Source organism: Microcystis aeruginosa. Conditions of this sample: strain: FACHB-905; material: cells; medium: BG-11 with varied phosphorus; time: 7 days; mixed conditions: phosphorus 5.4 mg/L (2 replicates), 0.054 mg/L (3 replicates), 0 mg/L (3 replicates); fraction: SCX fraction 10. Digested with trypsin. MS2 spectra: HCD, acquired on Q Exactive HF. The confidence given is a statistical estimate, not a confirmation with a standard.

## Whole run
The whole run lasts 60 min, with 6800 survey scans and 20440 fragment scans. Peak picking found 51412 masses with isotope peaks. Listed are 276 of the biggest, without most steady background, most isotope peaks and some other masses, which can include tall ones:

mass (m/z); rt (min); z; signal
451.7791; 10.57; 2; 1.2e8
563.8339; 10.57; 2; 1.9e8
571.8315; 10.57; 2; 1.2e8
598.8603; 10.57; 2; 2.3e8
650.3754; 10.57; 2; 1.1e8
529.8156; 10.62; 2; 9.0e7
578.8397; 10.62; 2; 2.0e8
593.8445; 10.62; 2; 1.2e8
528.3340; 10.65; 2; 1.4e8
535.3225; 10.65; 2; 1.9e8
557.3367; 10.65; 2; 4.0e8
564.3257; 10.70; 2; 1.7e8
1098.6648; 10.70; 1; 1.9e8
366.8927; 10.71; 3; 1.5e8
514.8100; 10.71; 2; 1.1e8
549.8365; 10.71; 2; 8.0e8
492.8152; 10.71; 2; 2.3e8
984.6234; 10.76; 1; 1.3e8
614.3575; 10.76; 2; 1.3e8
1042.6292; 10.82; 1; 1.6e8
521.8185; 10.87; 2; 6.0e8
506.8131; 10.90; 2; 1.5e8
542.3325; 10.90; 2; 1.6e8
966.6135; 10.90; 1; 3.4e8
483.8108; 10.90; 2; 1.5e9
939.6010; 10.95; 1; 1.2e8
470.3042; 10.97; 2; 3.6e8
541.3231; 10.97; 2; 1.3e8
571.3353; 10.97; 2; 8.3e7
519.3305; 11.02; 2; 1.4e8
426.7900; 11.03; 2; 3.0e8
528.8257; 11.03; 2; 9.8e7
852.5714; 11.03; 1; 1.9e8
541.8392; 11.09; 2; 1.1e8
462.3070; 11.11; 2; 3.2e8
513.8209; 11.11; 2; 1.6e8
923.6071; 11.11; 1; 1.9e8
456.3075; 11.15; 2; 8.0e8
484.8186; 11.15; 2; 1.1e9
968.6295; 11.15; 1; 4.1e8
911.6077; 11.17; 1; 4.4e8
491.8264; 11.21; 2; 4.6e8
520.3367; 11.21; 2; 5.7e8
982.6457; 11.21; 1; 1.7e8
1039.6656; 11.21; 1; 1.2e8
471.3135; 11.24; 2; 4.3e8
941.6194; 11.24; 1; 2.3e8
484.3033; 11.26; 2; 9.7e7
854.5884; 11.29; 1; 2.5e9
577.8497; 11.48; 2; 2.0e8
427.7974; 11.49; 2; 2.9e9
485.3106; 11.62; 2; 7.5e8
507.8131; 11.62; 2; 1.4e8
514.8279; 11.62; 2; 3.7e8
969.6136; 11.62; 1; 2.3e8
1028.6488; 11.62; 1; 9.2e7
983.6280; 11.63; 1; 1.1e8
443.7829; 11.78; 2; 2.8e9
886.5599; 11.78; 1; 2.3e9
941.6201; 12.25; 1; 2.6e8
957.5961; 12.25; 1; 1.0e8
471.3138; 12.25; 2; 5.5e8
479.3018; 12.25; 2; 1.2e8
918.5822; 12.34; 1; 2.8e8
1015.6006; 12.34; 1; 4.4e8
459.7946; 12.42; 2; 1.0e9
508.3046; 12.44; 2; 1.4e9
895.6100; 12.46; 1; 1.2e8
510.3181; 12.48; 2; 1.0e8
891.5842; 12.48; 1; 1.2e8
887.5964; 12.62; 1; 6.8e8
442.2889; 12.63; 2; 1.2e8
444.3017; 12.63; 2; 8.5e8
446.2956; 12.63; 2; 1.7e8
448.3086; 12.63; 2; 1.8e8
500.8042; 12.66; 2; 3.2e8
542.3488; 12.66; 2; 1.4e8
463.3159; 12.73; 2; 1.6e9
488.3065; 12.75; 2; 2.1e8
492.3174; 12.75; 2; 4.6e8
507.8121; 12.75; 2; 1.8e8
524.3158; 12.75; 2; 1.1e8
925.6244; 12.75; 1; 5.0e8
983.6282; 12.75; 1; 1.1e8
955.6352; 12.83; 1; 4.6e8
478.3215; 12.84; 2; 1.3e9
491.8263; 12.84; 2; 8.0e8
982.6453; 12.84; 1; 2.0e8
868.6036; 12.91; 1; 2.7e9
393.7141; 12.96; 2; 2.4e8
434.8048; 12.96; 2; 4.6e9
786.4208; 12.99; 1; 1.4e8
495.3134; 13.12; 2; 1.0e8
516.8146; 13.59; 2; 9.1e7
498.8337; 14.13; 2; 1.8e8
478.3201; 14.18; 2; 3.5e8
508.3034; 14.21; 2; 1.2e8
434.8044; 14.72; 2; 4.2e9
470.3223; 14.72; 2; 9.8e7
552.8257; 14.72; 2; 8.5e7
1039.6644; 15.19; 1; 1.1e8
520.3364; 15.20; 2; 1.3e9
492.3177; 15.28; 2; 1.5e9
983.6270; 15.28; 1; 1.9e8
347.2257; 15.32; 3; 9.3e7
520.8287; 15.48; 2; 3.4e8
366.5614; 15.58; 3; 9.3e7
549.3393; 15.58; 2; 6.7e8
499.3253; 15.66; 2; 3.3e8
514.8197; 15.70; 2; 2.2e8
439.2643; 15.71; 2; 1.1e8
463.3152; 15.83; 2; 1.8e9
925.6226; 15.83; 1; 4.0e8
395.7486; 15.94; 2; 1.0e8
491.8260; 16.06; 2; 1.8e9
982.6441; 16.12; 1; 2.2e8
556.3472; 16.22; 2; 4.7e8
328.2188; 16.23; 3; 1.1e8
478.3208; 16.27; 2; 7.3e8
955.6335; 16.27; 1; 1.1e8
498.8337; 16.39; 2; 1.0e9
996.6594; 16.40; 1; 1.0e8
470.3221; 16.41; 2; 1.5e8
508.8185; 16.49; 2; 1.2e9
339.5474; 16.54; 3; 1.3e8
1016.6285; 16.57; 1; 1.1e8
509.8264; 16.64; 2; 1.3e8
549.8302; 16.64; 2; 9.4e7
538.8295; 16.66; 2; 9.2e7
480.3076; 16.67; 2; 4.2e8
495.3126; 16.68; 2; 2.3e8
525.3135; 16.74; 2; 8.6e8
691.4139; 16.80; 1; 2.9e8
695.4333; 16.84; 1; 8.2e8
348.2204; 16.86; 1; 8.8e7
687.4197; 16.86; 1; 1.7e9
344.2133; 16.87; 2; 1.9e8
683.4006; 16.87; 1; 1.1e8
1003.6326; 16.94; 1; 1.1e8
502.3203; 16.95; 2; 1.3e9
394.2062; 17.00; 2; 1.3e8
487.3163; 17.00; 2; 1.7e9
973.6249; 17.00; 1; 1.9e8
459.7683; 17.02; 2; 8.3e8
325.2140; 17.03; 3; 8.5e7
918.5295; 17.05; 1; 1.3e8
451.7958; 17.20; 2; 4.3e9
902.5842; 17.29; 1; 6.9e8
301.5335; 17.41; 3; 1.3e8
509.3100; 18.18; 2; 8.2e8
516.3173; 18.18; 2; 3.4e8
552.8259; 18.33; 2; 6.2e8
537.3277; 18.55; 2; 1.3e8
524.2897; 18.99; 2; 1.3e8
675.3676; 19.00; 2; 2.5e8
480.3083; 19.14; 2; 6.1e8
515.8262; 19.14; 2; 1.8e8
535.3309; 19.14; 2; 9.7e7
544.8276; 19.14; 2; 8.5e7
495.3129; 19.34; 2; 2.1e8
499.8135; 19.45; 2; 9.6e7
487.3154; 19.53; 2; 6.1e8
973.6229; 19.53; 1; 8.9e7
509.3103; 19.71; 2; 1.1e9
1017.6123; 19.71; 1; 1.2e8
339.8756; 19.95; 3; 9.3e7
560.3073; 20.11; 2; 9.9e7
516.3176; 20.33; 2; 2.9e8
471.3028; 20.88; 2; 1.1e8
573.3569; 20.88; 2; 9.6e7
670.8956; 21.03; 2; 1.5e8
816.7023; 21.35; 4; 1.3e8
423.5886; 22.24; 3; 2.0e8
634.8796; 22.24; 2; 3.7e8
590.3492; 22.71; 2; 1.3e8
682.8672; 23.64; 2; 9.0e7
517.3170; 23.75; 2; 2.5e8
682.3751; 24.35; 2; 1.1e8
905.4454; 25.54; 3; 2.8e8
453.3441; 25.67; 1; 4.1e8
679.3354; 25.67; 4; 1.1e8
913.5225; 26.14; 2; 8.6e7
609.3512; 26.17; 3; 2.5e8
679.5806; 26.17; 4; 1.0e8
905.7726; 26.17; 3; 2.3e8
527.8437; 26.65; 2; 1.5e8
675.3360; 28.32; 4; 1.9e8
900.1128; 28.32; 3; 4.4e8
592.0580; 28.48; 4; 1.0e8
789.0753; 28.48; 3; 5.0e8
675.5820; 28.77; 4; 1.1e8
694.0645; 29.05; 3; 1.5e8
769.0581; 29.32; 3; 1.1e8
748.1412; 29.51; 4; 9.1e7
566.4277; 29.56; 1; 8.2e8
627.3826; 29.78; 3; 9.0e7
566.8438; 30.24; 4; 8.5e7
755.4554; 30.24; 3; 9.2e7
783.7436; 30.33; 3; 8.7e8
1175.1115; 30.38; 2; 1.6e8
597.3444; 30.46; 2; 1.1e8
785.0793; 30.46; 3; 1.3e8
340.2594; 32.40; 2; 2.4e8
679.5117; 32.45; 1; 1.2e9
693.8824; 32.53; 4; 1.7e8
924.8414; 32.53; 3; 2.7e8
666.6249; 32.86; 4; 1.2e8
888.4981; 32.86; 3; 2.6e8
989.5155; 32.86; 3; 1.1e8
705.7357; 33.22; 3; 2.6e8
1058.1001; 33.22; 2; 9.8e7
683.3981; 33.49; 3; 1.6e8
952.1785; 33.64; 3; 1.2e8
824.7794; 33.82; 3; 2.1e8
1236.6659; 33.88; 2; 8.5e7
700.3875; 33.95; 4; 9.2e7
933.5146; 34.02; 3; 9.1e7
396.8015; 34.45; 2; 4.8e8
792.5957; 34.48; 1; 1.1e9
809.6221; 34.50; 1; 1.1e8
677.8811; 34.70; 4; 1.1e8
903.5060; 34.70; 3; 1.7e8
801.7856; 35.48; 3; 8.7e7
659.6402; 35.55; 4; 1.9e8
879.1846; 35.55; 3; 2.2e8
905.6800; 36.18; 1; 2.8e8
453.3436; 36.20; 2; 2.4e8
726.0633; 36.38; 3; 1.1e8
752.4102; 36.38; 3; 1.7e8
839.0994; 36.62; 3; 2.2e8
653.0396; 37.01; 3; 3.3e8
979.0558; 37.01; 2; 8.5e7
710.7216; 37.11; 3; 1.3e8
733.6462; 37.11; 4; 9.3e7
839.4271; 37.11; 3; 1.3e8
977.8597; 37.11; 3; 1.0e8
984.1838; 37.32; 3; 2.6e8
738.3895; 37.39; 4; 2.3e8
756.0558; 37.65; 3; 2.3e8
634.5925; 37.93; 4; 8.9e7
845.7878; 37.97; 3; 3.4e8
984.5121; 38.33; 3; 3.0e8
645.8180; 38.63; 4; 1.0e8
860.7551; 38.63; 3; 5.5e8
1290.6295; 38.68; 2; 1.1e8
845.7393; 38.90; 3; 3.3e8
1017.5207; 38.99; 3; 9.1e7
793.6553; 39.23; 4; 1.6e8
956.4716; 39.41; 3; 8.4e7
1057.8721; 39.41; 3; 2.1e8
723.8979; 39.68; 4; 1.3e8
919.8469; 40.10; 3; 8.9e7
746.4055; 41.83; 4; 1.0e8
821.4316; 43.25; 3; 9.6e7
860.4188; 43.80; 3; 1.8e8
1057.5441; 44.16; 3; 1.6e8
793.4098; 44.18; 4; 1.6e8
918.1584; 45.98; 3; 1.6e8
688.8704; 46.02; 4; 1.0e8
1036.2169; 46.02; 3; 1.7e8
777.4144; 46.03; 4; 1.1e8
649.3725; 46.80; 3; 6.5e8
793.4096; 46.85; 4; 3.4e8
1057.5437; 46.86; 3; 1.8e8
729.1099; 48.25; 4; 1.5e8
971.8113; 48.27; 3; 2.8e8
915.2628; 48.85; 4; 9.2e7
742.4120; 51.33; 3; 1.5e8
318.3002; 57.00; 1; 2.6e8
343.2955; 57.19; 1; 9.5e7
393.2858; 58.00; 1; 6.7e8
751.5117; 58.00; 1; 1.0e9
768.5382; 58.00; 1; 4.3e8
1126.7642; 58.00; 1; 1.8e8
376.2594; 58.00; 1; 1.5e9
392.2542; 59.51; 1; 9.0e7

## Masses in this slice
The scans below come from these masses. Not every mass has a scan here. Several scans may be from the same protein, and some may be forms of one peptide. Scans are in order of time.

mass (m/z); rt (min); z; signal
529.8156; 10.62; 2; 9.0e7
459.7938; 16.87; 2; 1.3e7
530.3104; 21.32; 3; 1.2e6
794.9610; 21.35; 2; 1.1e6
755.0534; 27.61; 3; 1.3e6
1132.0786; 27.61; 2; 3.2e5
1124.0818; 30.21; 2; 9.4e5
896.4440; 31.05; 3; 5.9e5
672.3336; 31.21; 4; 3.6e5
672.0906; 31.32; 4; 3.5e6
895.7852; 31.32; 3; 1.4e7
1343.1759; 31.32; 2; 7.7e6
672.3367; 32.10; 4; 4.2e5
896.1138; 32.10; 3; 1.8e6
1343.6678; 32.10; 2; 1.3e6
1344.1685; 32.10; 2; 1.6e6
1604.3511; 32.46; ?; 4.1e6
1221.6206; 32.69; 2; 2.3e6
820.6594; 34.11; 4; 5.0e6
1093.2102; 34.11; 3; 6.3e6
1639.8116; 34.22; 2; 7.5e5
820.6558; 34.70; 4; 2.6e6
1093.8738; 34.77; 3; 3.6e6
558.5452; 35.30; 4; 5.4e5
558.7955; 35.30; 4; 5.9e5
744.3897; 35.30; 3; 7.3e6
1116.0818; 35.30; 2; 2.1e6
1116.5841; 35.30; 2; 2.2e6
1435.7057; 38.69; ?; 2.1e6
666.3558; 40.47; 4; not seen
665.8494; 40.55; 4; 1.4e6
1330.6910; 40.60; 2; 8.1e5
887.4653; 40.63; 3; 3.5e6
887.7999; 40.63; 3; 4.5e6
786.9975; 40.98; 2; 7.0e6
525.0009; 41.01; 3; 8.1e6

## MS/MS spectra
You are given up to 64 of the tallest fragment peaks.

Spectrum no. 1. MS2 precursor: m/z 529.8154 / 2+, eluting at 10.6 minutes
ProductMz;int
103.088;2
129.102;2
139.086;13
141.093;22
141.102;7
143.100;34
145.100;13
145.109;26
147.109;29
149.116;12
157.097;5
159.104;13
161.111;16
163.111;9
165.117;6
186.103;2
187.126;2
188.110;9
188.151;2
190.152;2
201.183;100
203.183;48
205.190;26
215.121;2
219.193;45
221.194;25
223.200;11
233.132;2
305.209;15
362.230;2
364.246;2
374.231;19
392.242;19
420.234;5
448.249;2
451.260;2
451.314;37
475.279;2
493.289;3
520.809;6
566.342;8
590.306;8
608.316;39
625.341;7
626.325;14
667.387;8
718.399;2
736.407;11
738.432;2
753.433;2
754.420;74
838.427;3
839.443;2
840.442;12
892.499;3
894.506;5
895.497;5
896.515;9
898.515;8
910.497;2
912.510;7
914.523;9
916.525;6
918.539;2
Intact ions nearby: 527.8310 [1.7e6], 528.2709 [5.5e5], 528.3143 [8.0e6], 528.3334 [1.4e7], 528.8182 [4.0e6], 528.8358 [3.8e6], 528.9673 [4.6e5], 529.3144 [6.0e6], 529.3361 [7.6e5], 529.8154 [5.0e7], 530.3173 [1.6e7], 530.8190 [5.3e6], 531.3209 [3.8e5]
Peptide matches: not identified

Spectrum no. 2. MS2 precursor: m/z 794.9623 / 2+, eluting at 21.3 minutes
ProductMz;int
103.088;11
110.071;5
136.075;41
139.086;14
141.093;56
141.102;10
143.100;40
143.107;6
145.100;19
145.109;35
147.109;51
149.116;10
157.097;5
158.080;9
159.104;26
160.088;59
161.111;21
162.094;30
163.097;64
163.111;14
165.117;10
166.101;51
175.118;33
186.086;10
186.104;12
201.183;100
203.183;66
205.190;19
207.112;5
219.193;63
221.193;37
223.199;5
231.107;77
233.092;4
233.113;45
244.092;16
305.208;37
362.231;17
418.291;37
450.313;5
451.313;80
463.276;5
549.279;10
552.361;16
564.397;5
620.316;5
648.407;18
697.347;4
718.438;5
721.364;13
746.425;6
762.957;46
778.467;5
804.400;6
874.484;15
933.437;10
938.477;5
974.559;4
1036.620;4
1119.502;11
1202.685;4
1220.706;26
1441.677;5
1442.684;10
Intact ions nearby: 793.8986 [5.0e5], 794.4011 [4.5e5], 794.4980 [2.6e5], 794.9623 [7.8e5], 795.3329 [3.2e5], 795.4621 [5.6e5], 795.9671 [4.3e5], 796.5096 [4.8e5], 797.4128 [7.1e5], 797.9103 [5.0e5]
Peptide matches:
1. (itraq8)-GTM(ox)SLQVTK(itraq8) - fairly high, 90%
Matched peaks:
- y1, 451.313
- p-CH4SO++, 762.957
- cleaved tag, 305.208
- b1, 362.231
- y2, 552.361
- b6-CH4SO, 874.484
- b5-CH4SO, 746.425
- b2, 463.276
- b6, 938.477
- b4, 697.347

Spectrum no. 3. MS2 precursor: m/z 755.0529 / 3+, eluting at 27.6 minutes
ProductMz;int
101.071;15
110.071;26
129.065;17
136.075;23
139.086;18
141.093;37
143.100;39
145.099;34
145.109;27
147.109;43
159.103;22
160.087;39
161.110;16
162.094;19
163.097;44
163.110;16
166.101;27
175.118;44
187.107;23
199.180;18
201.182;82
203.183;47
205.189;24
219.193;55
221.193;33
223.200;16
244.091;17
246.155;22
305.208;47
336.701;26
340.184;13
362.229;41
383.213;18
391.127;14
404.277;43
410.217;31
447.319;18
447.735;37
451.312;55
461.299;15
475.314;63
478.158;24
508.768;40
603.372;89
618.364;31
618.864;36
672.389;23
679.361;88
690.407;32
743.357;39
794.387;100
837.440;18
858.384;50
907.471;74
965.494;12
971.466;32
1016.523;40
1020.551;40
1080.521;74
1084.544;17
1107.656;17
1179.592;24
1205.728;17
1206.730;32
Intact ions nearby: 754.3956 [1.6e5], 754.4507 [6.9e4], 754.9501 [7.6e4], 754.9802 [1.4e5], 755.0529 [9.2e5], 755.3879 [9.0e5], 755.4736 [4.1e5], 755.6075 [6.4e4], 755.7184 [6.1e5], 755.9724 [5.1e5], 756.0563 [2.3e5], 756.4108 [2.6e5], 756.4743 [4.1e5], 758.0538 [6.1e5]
Peptide matches:
1. (itraq8)-GLQSM(ox)GADVLIDGGM(ox)VHAR - high, 99%
Matched peaks:
- y8-CH4SO, 794.387
- b3, 603.372
- y7-CH4SO, 679.361
- b8, 1080.521
- y9-CH4SO, 907.471
- b2, 475.314
- y8, 858.384
- y1, 175.118
- b1, 362.229
- y10-CH4SO, 1020.551
- b8-CH4SO, 1016.523
- y7, 743.357
- y9, 971.466
- b4, 690.407
- immonium H, 110.071
- b9, 1179.592
- b4-H2O, 672.389
- y2, 246.155
- b5, 837.440
- y3, 383.213
- a2, 447.319
- y10, 1084.544
- GAD internal, 244.091
- immonium Q, 101.071
- M(ox)GAD internal, 391.127
- b7, 965.494

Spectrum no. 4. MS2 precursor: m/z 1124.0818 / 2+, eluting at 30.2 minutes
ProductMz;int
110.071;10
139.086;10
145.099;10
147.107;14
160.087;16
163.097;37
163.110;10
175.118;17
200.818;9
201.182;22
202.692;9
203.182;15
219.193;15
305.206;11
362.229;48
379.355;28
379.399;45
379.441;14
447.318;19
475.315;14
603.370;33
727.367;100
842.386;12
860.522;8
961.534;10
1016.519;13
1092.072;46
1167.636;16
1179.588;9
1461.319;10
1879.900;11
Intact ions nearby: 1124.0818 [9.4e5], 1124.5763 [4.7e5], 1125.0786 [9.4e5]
Relative to scan 3, this peptide measures about 15.99 Da lighter. Shared peaks include that scan's b1, b2, b3, b9 and y1. Moved by the same mass: that scan's y7 to 727.367, y8 to 842.386.
Peptide matches:
1. (itraq8)-GLQSM(ox)GADVLIDGGMVHAR - fairly high, 90%
Matched peaks:
- y7, 727.367
- b1, 362.229
- p-CH4SO++, 1092.072
- b3, 603.370
- a2, 447.318
- y1, 175.118
- y11, 1167.636
- b2, 475.315
- b8-CH4SO, 1016.519
- y8, 842.386
- immonium H, 110.071
- b9, 1179.588

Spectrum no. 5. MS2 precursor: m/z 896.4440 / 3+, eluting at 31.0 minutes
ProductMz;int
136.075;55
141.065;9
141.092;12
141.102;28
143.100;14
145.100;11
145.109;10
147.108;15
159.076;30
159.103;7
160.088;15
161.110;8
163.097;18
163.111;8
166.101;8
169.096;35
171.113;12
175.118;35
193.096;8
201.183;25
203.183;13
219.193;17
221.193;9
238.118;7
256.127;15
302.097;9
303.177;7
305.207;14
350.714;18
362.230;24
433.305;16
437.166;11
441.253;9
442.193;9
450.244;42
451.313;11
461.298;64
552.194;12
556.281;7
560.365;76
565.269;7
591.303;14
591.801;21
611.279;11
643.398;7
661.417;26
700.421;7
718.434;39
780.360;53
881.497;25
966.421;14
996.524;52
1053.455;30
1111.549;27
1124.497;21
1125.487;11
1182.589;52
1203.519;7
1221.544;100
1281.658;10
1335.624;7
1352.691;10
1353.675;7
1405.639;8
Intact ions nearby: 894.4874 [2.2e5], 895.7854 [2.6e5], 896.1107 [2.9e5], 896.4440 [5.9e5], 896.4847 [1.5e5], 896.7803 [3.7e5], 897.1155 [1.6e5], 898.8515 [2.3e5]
Peptide matches:
1. (itraq8)-GVVTGYDN(deam)AVALPASADSQDFQR as its M+1 isotope - fairly high, 90%
Matched peaks:
- y11, 1221.544
- b3, 560.365
- b2, 461.298
- immonium Y, 136.075
- y6, 780.360
- b9, 1182.589
- b7, 996.524
- y3, 450.244
- b5, 718.434
- PA internal, 169.096
- y1, 175.118
- TG internal, 159.076
- y9, 1053.455
- PA-CO internal, 141.102
- b8, 1111.549
- b4, 661.417
- b6, 881.497
- b1, 362.230
- y10, 1124.497
- a2, 433.305
- PAS internal, 256.127
- y8, 966.421
- AV internal, 171.113
- TGYD internal, 437.166
- y11++, 611.279
- b10, 1281.658
- b11, 1352.691
- DN(deam)A internal, 302.097
- TG-H2O internal, 141.065
- PASAD internal, 442.193
- b4-H2O, 643.398
- y2, 303.177
- PAS-H2O internal, 238.118
- b5-H2O, 700.421
- y4, 565.269
- y11-H2O, 1203.519

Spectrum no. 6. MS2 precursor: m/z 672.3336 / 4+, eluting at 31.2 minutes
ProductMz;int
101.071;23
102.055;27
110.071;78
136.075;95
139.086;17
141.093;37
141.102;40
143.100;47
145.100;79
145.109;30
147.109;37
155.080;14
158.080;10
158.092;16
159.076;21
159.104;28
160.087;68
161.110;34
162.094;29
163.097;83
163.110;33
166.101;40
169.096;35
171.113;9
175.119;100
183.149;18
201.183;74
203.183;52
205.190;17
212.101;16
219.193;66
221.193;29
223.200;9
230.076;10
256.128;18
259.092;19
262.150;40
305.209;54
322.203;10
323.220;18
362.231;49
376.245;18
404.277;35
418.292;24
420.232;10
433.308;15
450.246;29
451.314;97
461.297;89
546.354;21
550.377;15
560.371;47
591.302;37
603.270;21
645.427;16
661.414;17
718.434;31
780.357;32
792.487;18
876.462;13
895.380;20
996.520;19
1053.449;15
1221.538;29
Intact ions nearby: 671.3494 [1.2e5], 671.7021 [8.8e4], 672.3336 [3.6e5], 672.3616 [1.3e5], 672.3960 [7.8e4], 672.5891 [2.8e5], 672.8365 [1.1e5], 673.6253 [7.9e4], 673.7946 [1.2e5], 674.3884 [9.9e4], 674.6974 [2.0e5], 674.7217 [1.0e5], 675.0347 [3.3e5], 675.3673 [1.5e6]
Peptide matches:
1. (itraq8)-GVVTGYDNAVALPASADSQDFQR as its M+1 isotope - medium, 65%
2. (itraq8)-GVVTGYDN(deam)AVALPASADSQDFQR - very low, 25%
Either deamidation, or the instrument picked a heavier isotope.
Matched peaks, assuming the first:
- y1, 175.119
- immonium Y, 136.075
- b2, 461.297
- cleaved tag, 305.209
- b1, 362.231
- b3, 560.371
- y6, 780.357
- b5, 718.434
- y11, 1221.538
- y3, 450.246
- immonium Q, 101.071
- y7, 895.380
- b7, 996.520
- PAS internal, 256.128
- b4, 661.414
- y1-NH3, 158.092
- y9, 1053.449
- a2, 433.308

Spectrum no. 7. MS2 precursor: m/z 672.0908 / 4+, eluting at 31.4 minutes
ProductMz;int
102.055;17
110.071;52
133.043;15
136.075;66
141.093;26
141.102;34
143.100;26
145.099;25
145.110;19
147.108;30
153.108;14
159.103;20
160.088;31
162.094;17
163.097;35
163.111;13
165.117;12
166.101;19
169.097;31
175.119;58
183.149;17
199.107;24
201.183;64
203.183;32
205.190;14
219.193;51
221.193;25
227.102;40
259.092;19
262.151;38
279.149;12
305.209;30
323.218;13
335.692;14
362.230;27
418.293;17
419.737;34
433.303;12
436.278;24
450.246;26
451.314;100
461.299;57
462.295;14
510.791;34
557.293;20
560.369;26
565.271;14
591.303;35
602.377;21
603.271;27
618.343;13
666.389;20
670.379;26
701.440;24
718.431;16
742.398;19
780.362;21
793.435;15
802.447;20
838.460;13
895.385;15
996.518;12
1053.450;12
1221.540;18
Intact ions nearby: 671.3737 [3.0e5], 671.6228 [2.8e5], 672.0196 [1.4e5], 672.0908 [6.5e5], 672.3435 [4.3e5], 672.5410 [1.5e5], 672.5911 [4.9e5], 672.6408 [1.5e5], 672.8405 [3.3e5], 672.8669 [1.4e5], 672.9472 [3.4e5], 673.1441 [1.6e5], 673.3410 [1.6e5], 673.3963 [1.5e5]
Peptide matches:
1. (itraq8)-GVVTGYDNAVALPASADSQDFQR - high, 99%
Matched peaks:
- immonium Y, 136.075
- y1, 175.119
- b2, 461.299
- cleaved tag, 305.209
- b1, 362.230
- b3, 560.369
- y3, 450.246
- y6, 780.362
- y11, 1221.540
- b5, 718.431
- y7, 895.385
- y4, 565.271
- a2, 433.303
- y9, 1053.450
- b7, 996.518

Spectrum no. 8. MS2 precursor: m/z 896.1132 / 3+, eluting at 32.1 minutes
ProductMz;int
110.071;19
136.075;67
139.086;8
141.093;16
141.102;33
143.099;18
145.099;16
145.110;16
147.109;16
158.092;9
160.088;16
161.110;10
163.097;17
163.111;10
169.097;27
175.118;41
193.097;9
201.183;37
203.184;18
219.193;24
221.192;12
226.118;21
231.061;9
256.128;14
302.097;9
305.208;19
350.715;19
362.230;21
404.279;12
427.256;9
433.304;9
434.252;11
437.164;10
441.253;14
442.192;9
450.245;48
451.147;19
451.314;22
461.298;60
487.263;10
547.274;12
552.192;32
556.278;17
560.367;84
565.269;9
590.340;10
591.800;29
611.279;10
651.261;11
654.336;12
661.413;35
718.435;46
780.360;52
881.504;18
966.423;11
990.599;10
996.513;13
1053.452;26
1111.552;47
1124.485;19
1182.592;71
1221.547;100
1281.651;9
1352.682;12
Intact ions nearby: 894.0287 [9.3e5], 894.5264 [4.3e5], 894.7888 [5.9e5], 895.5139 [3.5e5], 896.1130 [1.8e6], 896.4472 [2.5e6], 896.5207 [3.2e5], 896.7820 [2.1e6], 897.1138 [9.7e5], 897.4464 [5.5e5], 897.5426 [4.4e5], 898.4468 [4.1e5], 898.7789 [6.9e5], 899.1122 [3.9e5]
Against scan 7, this peptide measures about 0.98 Da heavier. The peaks in common include scan 7's b5, b7, y1, y3, y4, y6, y9 and y11.
Peptide matches:
1. (itraq8)-GVVTGYDN(deam)AVALPASADSQDFQR - high, 99%
Matched peaks:
- y11, 1221.547
- b3, 560.367
- b9, 1182.592
- immonium Y, 136.075
- b2, 461.298
- y6, 780.360
- y3, 450.245
- b8, 1111.552
- b5, 718.435
- y1, 175.118
- b4, 661.413
- PA-CO internal, 141.102
- PA internal, 169.097
- y9, 1053.452
- b1, 362.230
- cleaved tag, 305.208
- y10, 1124.485
- b6, 881.504
- PAS internal, 256.128
- b7, 996.513
- b11, 1352.682
- y8, 966.423
- TGYD internal, 437.164
- y11++, 611.279
- PASAD internal, 442.192
- y4, 565.269
- a2, 433.304
- y1-NH3, 158.092
- DN(deam)A internal, 302.097
- b10, 1281.651
- DN(deam) internal, 231.061

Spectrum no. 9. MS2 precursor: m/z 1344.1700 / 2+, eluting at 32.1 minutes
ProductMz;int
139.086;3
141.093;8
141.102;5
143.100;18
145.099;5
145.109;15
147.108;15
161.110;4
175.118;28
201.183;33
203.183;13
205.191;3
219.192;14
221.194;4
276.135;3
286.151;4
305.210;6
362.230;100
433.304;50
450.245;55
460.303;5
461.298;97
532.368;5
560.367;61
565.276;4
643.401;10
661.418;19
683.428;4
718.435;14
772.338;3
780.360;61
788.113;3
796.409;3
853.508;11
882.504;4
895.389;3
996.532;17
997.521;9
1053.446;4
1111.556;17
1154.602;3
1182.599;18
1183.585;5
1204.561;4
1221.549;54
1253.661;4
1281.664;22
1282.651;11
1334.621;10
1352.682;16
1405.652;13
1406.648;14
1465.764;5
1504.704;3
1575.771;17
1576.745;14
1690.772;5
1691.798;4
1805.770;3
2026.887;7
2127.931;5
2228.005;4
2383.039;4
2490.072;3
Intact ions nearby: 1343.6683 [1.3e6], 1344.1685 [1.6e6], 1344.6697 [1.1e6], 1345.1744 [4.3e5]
Peptide matches:
1. (itraq8)-GVVTGYDN(deam)AVALPASADSQDFQR as its M+1 isotope - fairly high, 90%
Matched peaks:
- b1, 362.230
- b2, 461.298
- b3, 560.367
- y6, 780.360
- y3, 450.245
- y11, 1221.549
- a2, 433.304
- y1, 175.118
- b10, 1281.664
- b4, 661.418
- b9, 1182.599
- b8, 1111.556
- y15, 1575.771
- b7, 996.532
- b11, 1352.682
- y13 13C, 1406.648
- b5, 718.435
- y13, 1405.652
- b4-H2O, 643.401
- y12, 1334.621
- cleaved tag, 305.210
- y16, 1690.772
- b12, 1465.764
- a3, 532.368
- y2-NH3, 286.151
- y9, 1053.446
- y4, 565.276
- a10, 1253.661
- y7, 895.389
- FQ internal, 276.135
- a9, 1154.602

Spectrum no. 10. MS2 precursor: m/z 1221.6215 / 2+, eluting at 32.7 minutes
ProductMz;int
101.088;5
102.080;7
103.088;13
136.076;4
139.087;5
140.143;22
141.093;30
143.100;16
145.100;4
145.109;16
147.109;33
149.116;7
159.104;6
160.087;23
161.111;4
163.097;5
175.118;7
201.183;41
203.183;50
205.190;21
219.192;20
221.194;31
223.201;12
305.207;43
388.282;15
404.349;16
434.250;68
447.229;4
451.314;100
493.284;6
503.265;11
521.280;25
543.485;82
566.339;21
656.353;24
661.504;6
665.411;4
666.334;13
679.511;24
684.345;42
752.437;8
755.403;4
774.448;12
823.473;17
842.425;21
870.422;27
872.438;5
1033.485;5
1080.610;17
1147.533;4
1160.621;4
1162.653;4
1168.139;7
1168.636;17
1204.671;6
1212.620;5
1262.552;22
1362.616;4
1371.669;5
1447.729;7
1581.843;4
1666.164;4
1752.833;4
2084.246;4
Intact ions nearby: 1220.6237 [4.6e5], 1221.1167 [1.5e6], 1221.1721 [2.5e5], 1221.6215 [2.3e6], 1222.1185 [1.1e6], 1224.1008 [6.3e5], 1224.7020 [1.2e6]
Peptide matches:
1. (itraq8)-ESYWYNDVGTVASVDK(itraq8) as its M+1 isotope - high, 99%
Matched peaks:
- y1, 451.314
- b1, 434.250
- cleaved tag, 305.207
- b3, 684.345
- b4, 870.422
- b2, 521.280
- a3, 656.353
- b7, 1262.552
- y2, 566.339
- a4, 842.425
- y5, 823.473
- y8, 1080.610
- b3-H2O, 666.334
- y4, 752.437
- a2, 493.284
- b5, 1033.485
- y9-NH3, 1162.653
- y3, 665.411
- immonium Y, 136.076
- b6, 1147.533

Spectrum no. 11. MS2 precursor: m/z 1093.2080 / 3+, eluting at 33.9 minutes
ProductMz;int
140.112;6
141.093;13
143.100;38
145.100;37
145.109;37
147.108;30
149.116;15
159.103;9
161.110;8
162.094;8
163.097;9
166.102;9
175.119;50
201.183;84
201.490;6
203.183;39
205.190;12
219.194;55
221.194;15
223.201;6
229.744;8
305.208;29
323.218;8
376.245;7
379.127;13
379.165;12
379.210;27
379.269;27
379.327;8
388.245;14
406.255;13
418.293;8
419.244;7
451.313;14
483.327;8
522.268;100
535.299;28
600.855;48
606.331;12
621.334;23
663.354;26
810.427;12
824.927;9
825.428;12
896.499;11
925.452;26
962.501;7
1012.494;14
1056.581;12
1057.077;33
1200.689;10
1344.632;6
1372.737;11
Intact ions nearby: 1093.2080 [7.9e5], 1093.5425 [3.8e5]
Peptide matches:
1. (itraq8)-TEAGFN(deam)SINSSTDFEGDFK(itraq8)VPSYR - fairly high, 90%
Matched peaks:
- y4, 522.268
- y1, 175.119
- y7++, 600.855
- cleaved tag, 305.208
- b2, 535.299
- b4, 663.354
- b6, 925.452
- y5, 621.334
- b7, 1012.494
- b1, 406.255
- b3, 606.331
- y11++ 13C, 825.428
- b5, 810.427
- y9, 1372.737
- y7, 1200.689
- y11++, 824.927

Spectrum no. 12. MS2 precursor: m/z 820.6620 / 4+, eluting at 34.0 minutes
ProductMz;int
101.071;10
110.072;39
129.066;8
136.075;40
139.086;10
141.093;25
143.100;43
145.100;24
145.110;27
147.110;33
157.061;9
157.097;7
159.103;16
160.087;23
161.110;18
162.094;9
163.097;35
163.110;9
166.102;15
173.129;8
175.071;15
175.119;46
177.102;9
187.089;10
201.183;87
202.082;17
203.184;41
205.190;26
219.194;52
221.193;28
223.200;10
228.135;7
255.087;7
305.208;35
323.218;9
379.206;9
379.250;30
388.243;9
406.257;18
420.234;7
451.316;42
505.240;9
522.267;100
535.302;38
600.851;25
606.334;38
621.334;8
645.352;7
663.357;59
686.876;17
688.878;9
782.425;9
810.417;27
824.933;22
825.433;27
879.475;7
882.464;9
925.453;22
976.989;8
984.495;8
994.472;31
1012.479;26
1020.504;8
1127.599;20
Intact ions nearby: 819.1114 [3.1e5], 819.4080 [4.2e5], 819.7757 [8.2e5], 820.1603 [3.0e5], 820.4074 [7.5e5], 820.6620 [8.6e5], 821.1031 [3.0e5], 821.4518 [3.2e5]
Peptide matches:
1. (itraq8)-TEAGFN(deam)SINSSTDFEGDFK(itraq8)VPSYR as its M+2 isotope - fairly high, 90%
Matched peaks:
- y4, 522.267
- b4, 663.357
- y1, 175.119
- immonium Y, 136.075
- b3, 606.334
- b2, 535.302
- b7-H2O, 994.472
- b5, 810.417
- y11++ 13C, 825.433
- b7, 1012.479
- y7++, 600.851
- y11++, 824.933
- b6, 925.453
- b1, 406.257
- y9++, 686.876
- y4-NH3, 505.240
- y12++, 882.464
- y5, 621.334
- a7, 984.495
- b4-H2O, 645.352

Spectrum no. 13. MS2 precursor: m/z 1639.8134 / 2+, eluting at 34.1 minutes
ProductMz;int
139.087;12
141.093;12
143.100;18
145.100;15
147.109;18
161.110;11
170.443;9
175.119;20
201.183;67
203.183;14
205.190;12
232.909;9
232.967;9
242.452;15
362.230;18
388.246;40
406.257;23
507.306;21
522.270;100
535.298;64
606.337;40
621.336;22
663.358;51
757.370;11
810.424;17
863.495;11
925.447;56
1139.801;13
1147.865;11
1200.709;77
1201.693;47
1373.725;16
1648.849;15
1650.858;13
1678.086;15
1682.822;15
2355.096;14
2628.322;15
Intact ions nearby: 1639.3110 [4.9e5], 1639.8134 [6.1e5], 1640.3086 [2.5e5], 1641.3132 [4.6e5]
Peptide matches:
1. (itraq8)-TEAGFN(deam)SINSSTDFEGDFK(itraq8)VPSYR as its M+1 isotope - medium, 75%
2. (itraq8)-TEAGFNSINSSTDFEGDFK(itraq8)VPSYR as its M+2 isotope - very low, 15%
Either deamidation, or the instrument picked a heavier isotope.
Matched peaks, assuming the first:
- y4, 522.270
- y7, 1200.709
- b2, 535.298
- b6, 925.447
- b4, 663.358
- b3, 606.337
- b1, 406.257
- y5, 621.336
- a2, 507.306
- y1, 175.119
- b5, 810.424
- y11, 1648.849

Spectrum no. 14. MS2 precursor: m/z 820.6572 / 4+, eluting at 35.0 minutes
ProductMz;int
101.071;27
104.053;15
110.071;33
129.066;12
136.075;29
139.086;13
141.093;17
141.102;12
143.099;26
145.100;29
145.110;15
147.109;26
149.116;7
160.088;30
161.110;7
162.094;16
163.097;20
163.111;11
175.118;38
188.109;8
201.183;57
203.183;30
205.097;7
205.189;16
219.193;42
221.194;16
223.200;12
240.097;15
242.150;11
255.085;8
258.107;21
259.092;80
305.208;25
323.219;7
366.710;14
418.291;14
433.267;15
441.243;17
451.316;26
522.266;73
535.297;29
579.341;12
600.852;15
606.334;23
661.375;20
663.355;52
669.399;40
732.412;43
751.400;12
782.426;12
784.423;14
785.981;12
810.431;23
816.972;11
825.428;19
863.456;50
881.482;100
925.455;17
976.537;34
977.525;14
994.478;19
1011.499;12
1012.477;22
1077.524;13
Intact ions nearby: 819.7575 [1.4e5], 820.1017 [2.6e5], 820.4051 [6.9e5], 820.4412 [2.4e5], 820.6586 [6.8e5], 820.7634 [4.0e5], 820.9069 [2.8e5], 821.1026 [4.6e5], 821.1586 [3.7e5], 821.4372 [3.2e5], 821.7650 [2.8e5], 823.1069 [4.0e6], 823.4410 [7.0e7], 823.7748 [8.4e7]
Peptide matches:
1. (itraq8)-TEAGFN(deam)SINSSTDFEGDFK(itraq8)VPSYR as its M+2 isotope - medium, 80%
2. (itraq8)-TEAGFNSIN(deam)SSTDFEGDFK(itraq8)VPSYR as its M+2 isotope - very low, 10%
Matched peaks, assuming the first:
- y4, 522.266
- b4, 663.355
- y1, 175.118
- b2, 535.297
- immonium Y, 136.075
- cleaved tag, 305.208
- b5, 810.431
- b3, 606.334
- b7, 1012.477
- EAG internal, 258.107
- b7-H2O, 994.478
- b6, 925.455
- EAG-H2O internal, 240.097
- y7++, 600.852
- a5, 782.426
- y10++, 751.400
- y15-NH3++, 1011.499

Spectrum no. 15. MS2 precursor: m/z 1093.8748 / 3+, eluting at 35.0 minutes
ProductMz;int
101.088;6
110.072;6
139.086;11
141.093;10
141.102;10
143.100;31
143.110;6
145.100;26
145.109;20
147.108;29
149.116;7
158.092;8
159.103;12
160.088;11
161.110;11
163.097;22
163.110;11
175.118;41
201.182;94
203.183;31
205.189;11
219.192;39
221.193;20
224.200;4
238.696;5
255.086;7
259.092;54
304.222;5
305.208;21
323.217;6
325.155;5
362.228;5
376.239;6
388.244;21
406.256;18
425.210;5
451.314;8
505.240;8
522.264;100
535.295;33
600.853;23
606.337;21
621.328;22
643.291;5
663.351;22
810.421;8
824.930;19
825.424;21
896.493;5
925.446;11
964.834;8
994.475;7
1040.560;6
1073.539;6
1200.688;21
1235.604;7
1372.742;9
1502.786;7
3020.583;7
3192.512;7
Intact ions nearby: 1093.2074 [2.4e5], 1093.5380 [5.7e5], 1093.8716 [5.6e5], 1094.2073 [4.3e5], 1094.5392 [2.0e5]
Peptide matches:
1. (itraq8)-TEAGFN(deam)SINSSTDFEGDFK(itraq8)VPSYR as its M+2 isotope - fairly high, 90%
Matched peaks:
- y4, 522.264
- y1, 175.118
- b2, 535.295
- y7++, 600.853
- b4, 663.351
- y5, 621.328
- y7, 1200.688
- cleaved tag, 305.208
- b3, 606.337
- y11++, 824.930
- b1, 406.256
- b6, 925.446
- y9, 1372.742
- b5, 810.421
- y1-NH3, 158.092
- y4-NH3, 505.240
- b7-H2O, 994.475
- y3, 425.210

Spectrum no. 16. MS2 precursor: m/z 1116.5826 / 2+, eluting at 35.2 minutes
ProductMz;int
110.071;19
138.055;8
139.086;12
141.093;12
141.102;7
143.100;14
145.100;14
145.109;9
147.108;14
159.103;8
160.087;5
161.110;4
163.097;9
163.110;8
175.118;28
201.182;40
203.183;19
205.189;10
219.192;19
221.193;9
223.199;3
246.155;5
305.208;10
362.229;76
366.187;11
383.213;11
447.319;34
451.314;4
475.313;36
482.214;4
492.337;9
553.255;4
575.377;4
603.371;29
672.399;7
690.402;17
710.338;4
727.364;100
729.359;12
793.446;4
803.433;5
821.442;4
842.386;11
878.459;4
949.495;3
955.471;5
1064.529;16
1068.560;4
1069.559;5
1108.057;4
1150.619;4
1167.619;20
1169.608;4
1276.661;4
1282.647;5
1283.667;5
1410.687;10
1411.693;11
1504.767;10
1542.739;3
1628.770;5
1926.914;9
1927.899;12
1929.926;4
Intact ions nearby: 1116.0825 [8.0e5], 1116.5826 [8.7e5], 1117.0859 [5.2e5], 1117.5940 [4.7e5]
Peptide matches:
1. (itraq8)-GLQSMGADVLIDGGMVHAR as its M+1 isotope - high, 99%
Matched peaks:
- y7, 727.364
- b1, 362.229
- b2, 475.313
- a2, 447.319
- b3, 603.371
- y1, 175.118
- y11, 1167.619
- immonium H, 110.071
- b4, 690.402
- b8, 1064.529
- y3, 383.213
- y8, 842.386
- y14 13C, 1411.693
- y3-NH3, 366.187
- b12, 1504.767
- y14, 1410.687
- cleaved tag, 305.208
- b4-H2O, 672.399
- y16, 1628.770
- y2, 246.155
- y12, 1282.647
- y9, 955.471
- b5-H2O, 803.433
- y10 13C, 1069.559
- y7-NH3, 710.338
- b6, 878.459
- b10, 1276.661
- y10, 1068.560
- a3, 575.377
- b5, 821.442
- a5, 793.446
- b7, 949.495

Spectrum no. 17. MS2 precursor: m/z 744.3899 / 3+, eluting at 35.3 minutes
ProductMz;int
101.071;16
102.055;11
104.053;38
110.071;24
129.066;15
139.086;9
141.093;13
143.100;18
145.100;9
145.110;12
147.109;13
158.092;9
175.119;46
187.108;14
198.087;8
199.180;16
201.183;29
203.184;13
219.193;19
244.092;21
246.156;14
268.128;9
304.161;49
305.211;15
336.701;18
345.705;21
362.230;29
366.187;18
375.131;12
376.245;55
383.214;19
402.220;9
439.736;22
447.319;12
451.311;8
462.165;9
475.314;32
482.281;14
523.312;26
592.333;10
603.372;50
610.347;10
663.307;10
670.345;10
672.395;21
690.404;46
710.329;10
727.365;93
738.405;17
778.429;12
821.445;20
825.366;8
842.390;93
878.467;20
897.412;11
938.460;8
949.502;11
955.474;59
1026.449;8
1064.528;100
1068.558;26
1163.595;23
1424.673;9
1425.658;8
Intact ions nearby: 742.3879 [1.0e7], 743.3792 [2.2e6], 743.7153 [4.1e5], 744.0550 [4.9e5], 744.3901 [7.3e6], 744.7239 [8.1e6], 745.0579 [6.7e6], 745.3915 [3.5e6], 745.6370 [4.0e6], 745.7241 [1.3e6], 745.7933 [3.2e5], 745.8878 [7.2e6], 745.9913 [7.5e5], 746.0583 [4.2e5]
Relative to scan 4, the neutral mass is about 16.00 Da lighter. The peaks in common include that scan's b1, b2, b3, y1, y7 and y8. Moved by the same mass: that scan's b9 to 1163.595.
Peptide matches:
1. (itraq8)-GLQSMGADVLIDGGMVHAR - high, 99%
Matched peaks:
- b8, 1064.528
- y8, 842.390
- y7, 727.365
- y9, 955.474
- b3, 603.372
- y1, 175.119
- b4, 690.404
- immonium M, 104.053
- b2, 475.314
- b1, 362.230
- y10, 1068.558
- immonium H, 110.071
- b9, 1163.595
- b4-H2O, 672.395
- GAD internal, 244.092
- b6, 878.467
- b5, 821.445
- y3, 383.214
- y3-NH3, 366.187
- immonium Q, 101.071
- cleaved tag, 305.211
- GA internal, 129.066
- y2, 246.156
- y4, 482.281
- a2, 447.319
- MGAD internal, 375.131
- b7, 949.502
- y6, 670.345
- y7-NH3, 710.329
- y1-NH3, 158.092
- y8-NH3, 825.366

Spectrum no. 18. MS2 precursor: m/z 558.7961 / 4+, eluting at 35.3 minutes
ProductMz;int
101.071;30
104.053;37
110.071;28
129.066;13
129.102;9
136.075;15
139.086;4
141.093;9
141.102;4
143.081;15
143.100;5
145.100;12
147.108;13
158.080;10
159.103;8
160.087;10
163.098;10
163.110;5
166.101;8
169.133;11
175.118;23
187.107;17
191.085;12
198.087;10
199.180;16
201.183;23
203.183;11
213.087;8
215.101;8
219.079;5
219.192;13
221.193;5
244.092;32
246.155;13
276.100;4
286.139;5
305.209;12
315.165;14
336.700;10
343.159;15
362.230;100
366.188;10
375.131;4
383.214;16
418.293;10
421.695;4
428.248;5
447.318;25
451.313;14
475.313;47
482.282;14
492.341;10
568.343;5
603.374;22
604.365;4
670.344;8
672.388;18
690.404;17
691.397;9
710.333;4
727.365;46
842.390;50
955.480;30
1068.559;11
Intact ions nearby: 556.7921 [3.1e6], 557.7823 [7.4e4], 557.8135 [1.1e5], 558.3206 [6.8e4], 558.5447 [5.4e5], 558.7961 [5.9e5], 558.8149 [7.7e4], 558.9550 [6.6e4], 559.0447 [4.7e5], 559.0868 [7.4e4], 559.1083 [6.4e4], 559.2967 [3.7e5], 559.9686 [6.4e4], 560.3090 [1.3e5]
Peptide matches:
1. (itraq8)-GLQSMGADVLIDGGMVHAR as its M+1 isotope - high, 99%
Matched peaks:
- b1, 362.230
- y8, 842.390
- b2, 475.313
- y7, 727.365
- immonium M, 104.053
- GAD internal, 244.092
- y9, 955.480
- immonium Q, 101.071
- immonium H, 110.071
- a2, 447.318
- y1, 175.118
- b3, 603.374
- b4-H2O, 672.388
- b4, 690.404
- DV-CO internal, 187.107
- y3, 383.214
- GADV internal, 343.159
- y4, 482.282
- GA internal, 129.066
- y2, 246.155
- SM-CO internal, 191.085
- cleaved tag, 305.209
- y10, 1068.559
- y3-NH3, 366.188
- y6, 670.344
- DV internal, 215.101
- ADV internal, 286.139
- SM internal, 219.079
- SMG internal, 276.100
- y8++, 421.695
- y7-NH3, 710.333
- MGAD internal, 375.131

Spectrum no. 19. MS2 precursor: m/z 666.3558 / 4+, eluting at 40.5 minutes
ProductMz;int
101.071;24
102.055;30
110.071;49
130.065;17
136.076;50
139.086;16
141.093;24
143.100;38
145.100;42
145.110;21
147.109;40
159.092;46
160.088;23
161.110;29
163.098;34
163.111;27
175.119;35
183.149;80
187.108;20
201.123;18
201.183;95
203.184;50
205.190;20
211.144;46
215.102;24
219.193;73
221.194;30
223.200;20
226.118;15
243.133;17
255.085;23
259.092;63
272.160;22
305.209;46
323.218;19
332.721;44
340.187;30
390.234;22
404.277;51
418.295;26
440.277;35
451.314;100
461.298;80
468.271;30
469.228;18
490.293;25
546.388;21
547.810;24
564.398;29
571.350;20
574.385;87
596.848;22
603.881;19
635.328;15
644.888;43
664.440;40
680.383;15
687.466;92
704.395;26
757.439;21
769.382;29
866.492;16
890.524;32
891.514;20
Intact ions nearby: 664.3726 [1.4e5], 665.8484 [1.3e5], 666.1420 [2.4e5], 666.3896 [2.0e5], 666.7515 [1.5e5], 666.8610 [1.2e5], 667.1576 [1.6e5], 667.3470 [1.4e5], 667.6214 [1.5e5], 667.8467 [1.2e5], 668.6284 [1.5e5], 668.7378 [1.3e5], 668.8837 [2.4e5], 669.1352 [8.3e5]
Peptide matches: unknown

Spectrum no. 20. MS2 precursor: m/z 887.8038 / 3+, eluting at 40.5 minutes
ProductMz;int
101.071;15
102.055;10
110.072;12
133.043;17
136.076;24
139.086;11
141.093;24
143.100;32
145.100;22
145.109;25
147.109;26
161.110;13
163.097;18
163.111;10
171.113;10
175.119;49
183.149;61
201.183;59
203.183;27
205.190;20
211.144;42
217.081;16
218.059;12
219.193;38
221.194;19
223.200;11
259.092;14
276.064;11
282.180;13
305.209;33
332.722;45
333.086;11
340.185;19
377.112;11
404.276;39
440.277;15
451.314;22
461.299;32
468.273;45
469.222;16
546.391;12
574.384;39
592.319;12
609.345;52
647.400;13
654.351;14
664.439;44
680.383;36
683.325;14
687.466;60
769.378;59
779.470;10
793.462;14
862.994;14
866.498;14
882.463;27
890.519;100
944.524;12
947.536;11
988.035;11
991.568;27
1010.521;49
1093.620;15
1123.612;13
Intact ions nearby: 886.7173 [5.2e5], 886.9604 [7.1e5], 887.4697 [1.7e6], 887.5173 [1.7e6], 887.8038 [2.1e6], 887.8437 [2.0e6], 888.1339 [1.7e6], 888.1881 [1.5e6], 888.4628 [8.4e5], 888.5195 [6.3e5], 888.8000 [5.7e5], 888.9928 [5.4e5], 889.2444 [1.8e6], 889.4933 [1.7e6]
Peptide matches:
1. (itraq8)-YWDLQLGC(cam)DTLTPIAPISHR as its M+1 isotope - high, 99%
Matched peaks:
- y8, 890.519
- b3, 769.378
- y5, 609.345
- b5, 1010.521
- y1, 175.119
- b1, 468.273
- y6, 680.383
- cleaved tag, 305.209
- y9, 991.568
- b4, 882.463
- immonium Y, 136.076
- immonium C(cam), 133.043
- a1, 440.277
- immonium Q, 101.071
- b2, 654.351
- y7, 793.462
- b6, 1123.612
- PIA internal, 282.180
- immonium H, 110.072
- y5-NH3, 592.319
- GC(cam)D internal, 333.086
- C(cam)DT internal, 377.112

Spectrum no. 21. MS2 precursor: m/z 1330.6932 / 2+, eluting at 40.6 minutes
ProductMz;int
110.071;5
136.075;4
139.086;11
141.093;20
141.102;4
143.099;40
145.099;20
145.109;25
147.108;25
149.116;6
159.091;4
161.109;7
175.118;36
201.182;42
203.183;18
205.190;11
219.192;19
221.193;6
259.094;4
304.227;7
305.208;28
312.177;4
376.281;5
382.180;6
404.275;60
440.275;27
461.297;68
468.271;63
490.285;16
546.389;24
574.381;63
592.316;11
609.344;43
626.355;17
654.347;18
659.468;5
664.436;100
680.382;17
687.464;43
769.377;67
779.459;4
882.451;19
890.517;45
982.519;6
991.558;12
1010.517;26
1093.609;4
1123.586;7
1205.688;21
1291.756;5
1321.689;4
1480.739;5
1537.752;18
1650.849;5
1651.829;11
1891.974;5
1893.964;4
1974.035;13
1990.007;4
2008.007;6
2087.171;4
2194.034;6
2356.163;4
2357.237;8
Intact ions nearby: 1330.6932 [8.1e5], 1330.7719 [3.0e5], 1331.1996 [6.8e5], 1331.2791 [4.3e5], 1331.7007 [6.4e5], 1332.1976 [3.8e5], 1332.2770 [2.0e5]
Peptide matches:
1. (itraq8)-YWDLQLGC(cam)DTLTPIAPISHR - high, 99%
Matched peaks:
- b3, 769.377
- b1, 468.271
- y8, 890.517
- y5, 609.344
- y1, 175.118
- cleaved tag, 305.208
- a1, 440.275
- b5, 1010.517
- y11, 1205.688
- b4, 882.451
- b2, 654.347
- y14, 1537.752
- a2, 626.355
- y6, 680.382
- y9, 991.558
- b11-H2O, 1651.829
- y5-NH3, 592.316
- b6, 1123.586
- a5, 982.519
- y3-NH3, 382.180
- y13, 1480.739
- immonium H, 110.071
- y17, 1891.974
- y15, 1650.849
- p-H2O++, 1321.689
- immonium W, 159.091
- immonium Y, 136.075
- y2, 312.177
- y18-NH3, 1990.007

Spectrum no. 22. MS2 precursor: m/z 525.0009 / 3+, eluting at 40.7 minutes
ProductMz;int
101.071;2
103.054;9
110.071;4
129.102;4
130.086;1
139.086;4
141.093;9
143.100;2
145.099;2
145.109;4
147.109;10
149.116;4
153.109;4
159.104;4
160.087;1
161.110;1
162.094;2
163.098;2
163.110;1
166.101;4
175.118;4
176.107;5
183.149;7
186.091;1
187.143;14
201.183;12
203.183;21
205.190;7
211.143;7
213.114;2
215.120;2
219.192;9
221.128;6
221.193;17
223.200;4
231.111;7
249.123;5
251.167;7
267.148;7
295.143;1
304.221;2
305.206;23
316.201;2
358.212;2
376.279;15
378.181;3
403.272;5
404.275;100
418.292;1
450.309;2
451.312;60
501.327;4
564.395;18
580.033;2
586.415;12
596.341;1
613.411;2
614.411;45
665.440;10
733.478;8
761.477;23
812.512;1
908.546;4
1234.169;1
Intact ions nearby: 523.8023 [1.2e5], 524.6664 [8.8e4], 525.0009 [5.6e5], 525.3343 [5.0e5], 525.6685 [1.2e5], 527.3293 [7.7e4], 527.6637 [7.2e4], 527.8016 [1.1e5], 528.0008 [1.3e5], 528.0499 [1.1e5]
Peptide matches:
1. (itraq8)-VPLFFTIK(itraq8) - high, 99%
Matched peaks:
- b1, 404.275
- y1, 451.312
- b3, 614.411
- b4, 761.477
- cleaved tag, 305.206
- y2, 564.395
- a1, 376.279
- a3, 586.415
- y3, 665.440
- a4, 733.478
- PL internal, 211.143
- PL-CO internal, 183.149
- b2, 501.327
- b5, 908.546
- y4, 812.512

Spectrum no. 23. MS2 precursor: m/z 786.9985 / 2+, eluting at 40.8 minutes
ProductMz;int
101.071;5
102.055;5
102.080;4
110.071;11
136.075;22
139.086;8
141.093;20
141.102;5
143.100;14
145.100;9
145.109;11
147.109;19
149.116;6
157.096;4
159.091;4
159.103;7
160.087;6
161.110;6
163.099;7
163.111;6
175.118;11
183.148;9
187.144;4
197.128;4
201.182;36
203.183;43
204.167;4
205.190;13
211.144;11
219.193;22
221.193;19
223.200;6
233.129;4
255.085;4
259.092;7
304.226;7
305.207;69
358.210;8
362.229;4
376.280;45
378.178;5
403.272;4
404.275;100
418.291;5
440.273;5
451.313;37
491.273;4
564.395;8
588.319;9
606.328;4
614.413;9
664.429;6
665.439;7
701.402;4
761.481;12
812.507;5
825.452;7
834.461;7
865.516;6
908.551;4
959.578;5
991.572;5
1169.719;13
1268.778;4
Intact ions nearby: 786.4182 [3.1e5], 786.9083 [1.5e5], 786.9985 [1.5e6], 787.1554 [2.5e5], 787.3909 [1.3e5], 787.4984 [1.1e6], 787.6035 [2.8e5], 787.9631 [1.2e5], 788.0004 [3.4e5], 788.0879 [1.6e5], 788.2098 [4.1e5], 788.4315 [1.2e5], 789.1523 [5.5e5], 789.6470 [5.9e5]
Same neutral mass as scan 22, at another charge and at about the same time. The peaks in common include that scan's b1, b3, b4, b5, y1, y2, y3 and y4.
Peptide matches:
1. (itraq8)-VPLFFTIK(itraq8) - high, 99%
Matched peaks:
- b1, 404.275
- cleaved tag, 305.207
- a1, 376.280
- y1, 451.313
- y7, 1169.719
- b4, 761.481
- b3, 614.413
- PLF internal, 358.210
- y2, 564.395
- y3, 665.439
- b6-H2O, 991.572
- y4, 812.507
- y5, 959.578
- b5, 908.551

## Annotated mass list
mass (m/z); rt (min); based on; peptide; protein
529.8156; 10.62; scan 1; unassigned; -
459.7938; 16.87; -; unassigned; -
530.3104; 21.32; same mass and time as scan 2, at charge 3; (itraq8)-GTM(ox)SLQVTK(itraq8); psbO
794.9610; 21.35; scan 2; (itraq8)-GTM(ox)SLQVTK(itraq8); psbO
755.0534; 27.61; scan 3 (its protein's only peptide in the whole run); (itraq8)-GLQSM(ox)GADVLIDGGM(ox)VHAR; murA (rests on one peptide)
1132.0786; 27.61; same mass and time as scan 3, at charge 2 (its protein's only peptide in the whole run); (itraq8)-GLQSM(ox)GADVLIDGGM(ox)VHAR; murA (rests on one peptide)
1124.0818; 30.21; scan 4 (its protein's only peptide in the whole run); (itraq8)-GLQSM(ox)GADVLIDGGMVHAR; murA (rests on one peptide)
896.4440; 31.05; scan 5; (itraq8)-GVVTGYDN(deam)AVALPASADSQDFQR as its M+1 isotope; psbO
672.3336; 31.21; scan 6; (itraq8)-GVVTGYDNAVALPASADSQDFQR as its M+1 isotope (uncertain); psbO
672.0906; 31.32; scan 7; (itraq8)-GVVTGYDNAVALPASADSQDFQR; psbO
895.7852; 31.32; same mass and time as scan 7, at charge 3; (itraq8)-GVVTGYDNAVALPASADSQDFQR; psbO
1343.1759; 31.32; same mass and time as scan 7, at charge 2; (itraq8)-GVVTGYDNAVALPASADSQDFQR; psbO
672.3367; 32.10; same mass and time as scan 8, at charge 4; (itraq8)-GVVTGYDN(deam)AVALPASADSQDFQR; psbO
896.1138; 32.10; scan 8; (itraq8)-GVVTGYDN(deam)AVALPASADSQDFQR; psbO
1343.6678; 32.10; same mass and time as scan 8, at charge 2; (itraq8)-GVVTGYDN(deam)AVALPASADSQDFQR; psbO
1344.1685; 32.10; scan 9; (itraq8)-GVVTGYDN(deam)AVALPASADSQDFQR as its M+1 isotope; psbO
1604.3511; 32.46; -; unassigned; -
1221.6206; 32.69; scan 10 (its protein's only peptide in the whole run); (itraq8)-ESYWYNDVGTVASVDK(itraq8) as its M+1 isotope; psaE (rests on one peptide)
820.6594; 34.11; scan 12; (itraq8)-TEAGFN(deam)SINSSTDFEGDFK(itraq8)VPSYR as its M+2 isotope; psbO
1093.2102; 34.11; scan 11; (itraq8)-TEAGFN(deam)SINSSTDFEGDFK(itraq8)VPSYR; psbO
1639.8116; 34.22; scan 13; (itraq8)-TEAGFN(deam)SINSSTDFEGDFK(itraq8)VPSYR as its M+1 isotope (uncertain); psbO
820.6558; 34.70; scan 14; (itraq8)-TEAGFN(deam)SINSSTDFEGDFK(itraq8)VPSYR as its M+2 isotope (uncertain); psbO
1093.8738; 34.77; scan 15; (itraq8)-TEAGFN(deam)SINSSTDFEGDFK(itraq8)VPSYR as its M+2 isotope; psbO
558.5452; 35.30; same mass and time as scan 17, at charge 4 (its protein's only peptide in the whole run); (itraq8)-GLQSMGADVLIDGGMVHAR; murA (rests on one peptide)
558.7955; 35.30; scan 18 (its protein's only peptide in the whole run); (itraq8)-GLQSMGADVLIDGGMVHAR as its M+1 isotope; murA (rests on one peptide)
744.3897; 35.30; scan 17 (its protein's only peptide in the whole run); (itraq8)-GLQSMGADVLIDGGMVHAR; murA (rests on one peptide)
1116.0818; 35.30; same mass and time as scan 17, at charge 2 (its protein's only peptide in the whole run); (itraq8)-GLQSMGADVLIDGGMVHAR; murA (rests on one peptide)
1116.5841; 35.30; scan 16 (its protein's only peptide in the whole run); (itraq8)-GLQSMGADVLIDGGMVHAR as its M+1 isotope; murA (rests on one peptide)
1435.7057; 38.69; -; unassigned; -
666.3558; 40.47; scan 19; unassigned; -
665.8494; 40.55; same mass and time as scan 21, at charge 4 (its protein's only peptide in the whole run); (itraq8)-YWDLQLGC(cam)DTLTPIAPISHR; Sulfolipid biosynthesis protein (B0JW04) (rests on one peptide)
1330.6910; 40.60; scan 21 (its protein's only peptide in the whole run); (itraq8)-YWDLQLGC(cam)DTLTPIAPISHR; Sulfolipid biosynthesis protein (B0JW04) (rests on one peptide)
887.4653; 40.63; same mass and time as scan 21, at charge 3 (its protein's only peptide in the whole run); (itraq8)-YWDLQLGC(cam)DTLTPIAPISHR; Sulfolipid biosynthesis protein (B0JW04) (rests on one peptide)
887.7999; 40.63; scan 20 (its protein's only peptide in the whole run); (itraq8)-YWDLQLGC(cam)DTLTPIAPISHR as its M+1 isotope; Sulfolipid biosynthesis protein (B0JW04) (rests on one peptide)
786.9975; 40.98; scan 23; (itraq8)-VPLFFTIK(itraq8); psbO
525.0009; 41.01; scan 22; (itraq8)-VPLFFTIK(itraq8); psbO

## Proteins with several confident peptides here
- Scans 2, 5, 6, 7, 8, 9, 11, 12, 13, 14, 15, 22 and 23: 4 peptides of Photosystem II extrinsic protein O (psbO, B0JTE4). These scans cover residues 145-152, 158-181, 192-214 and 225-233 of its 277 residues.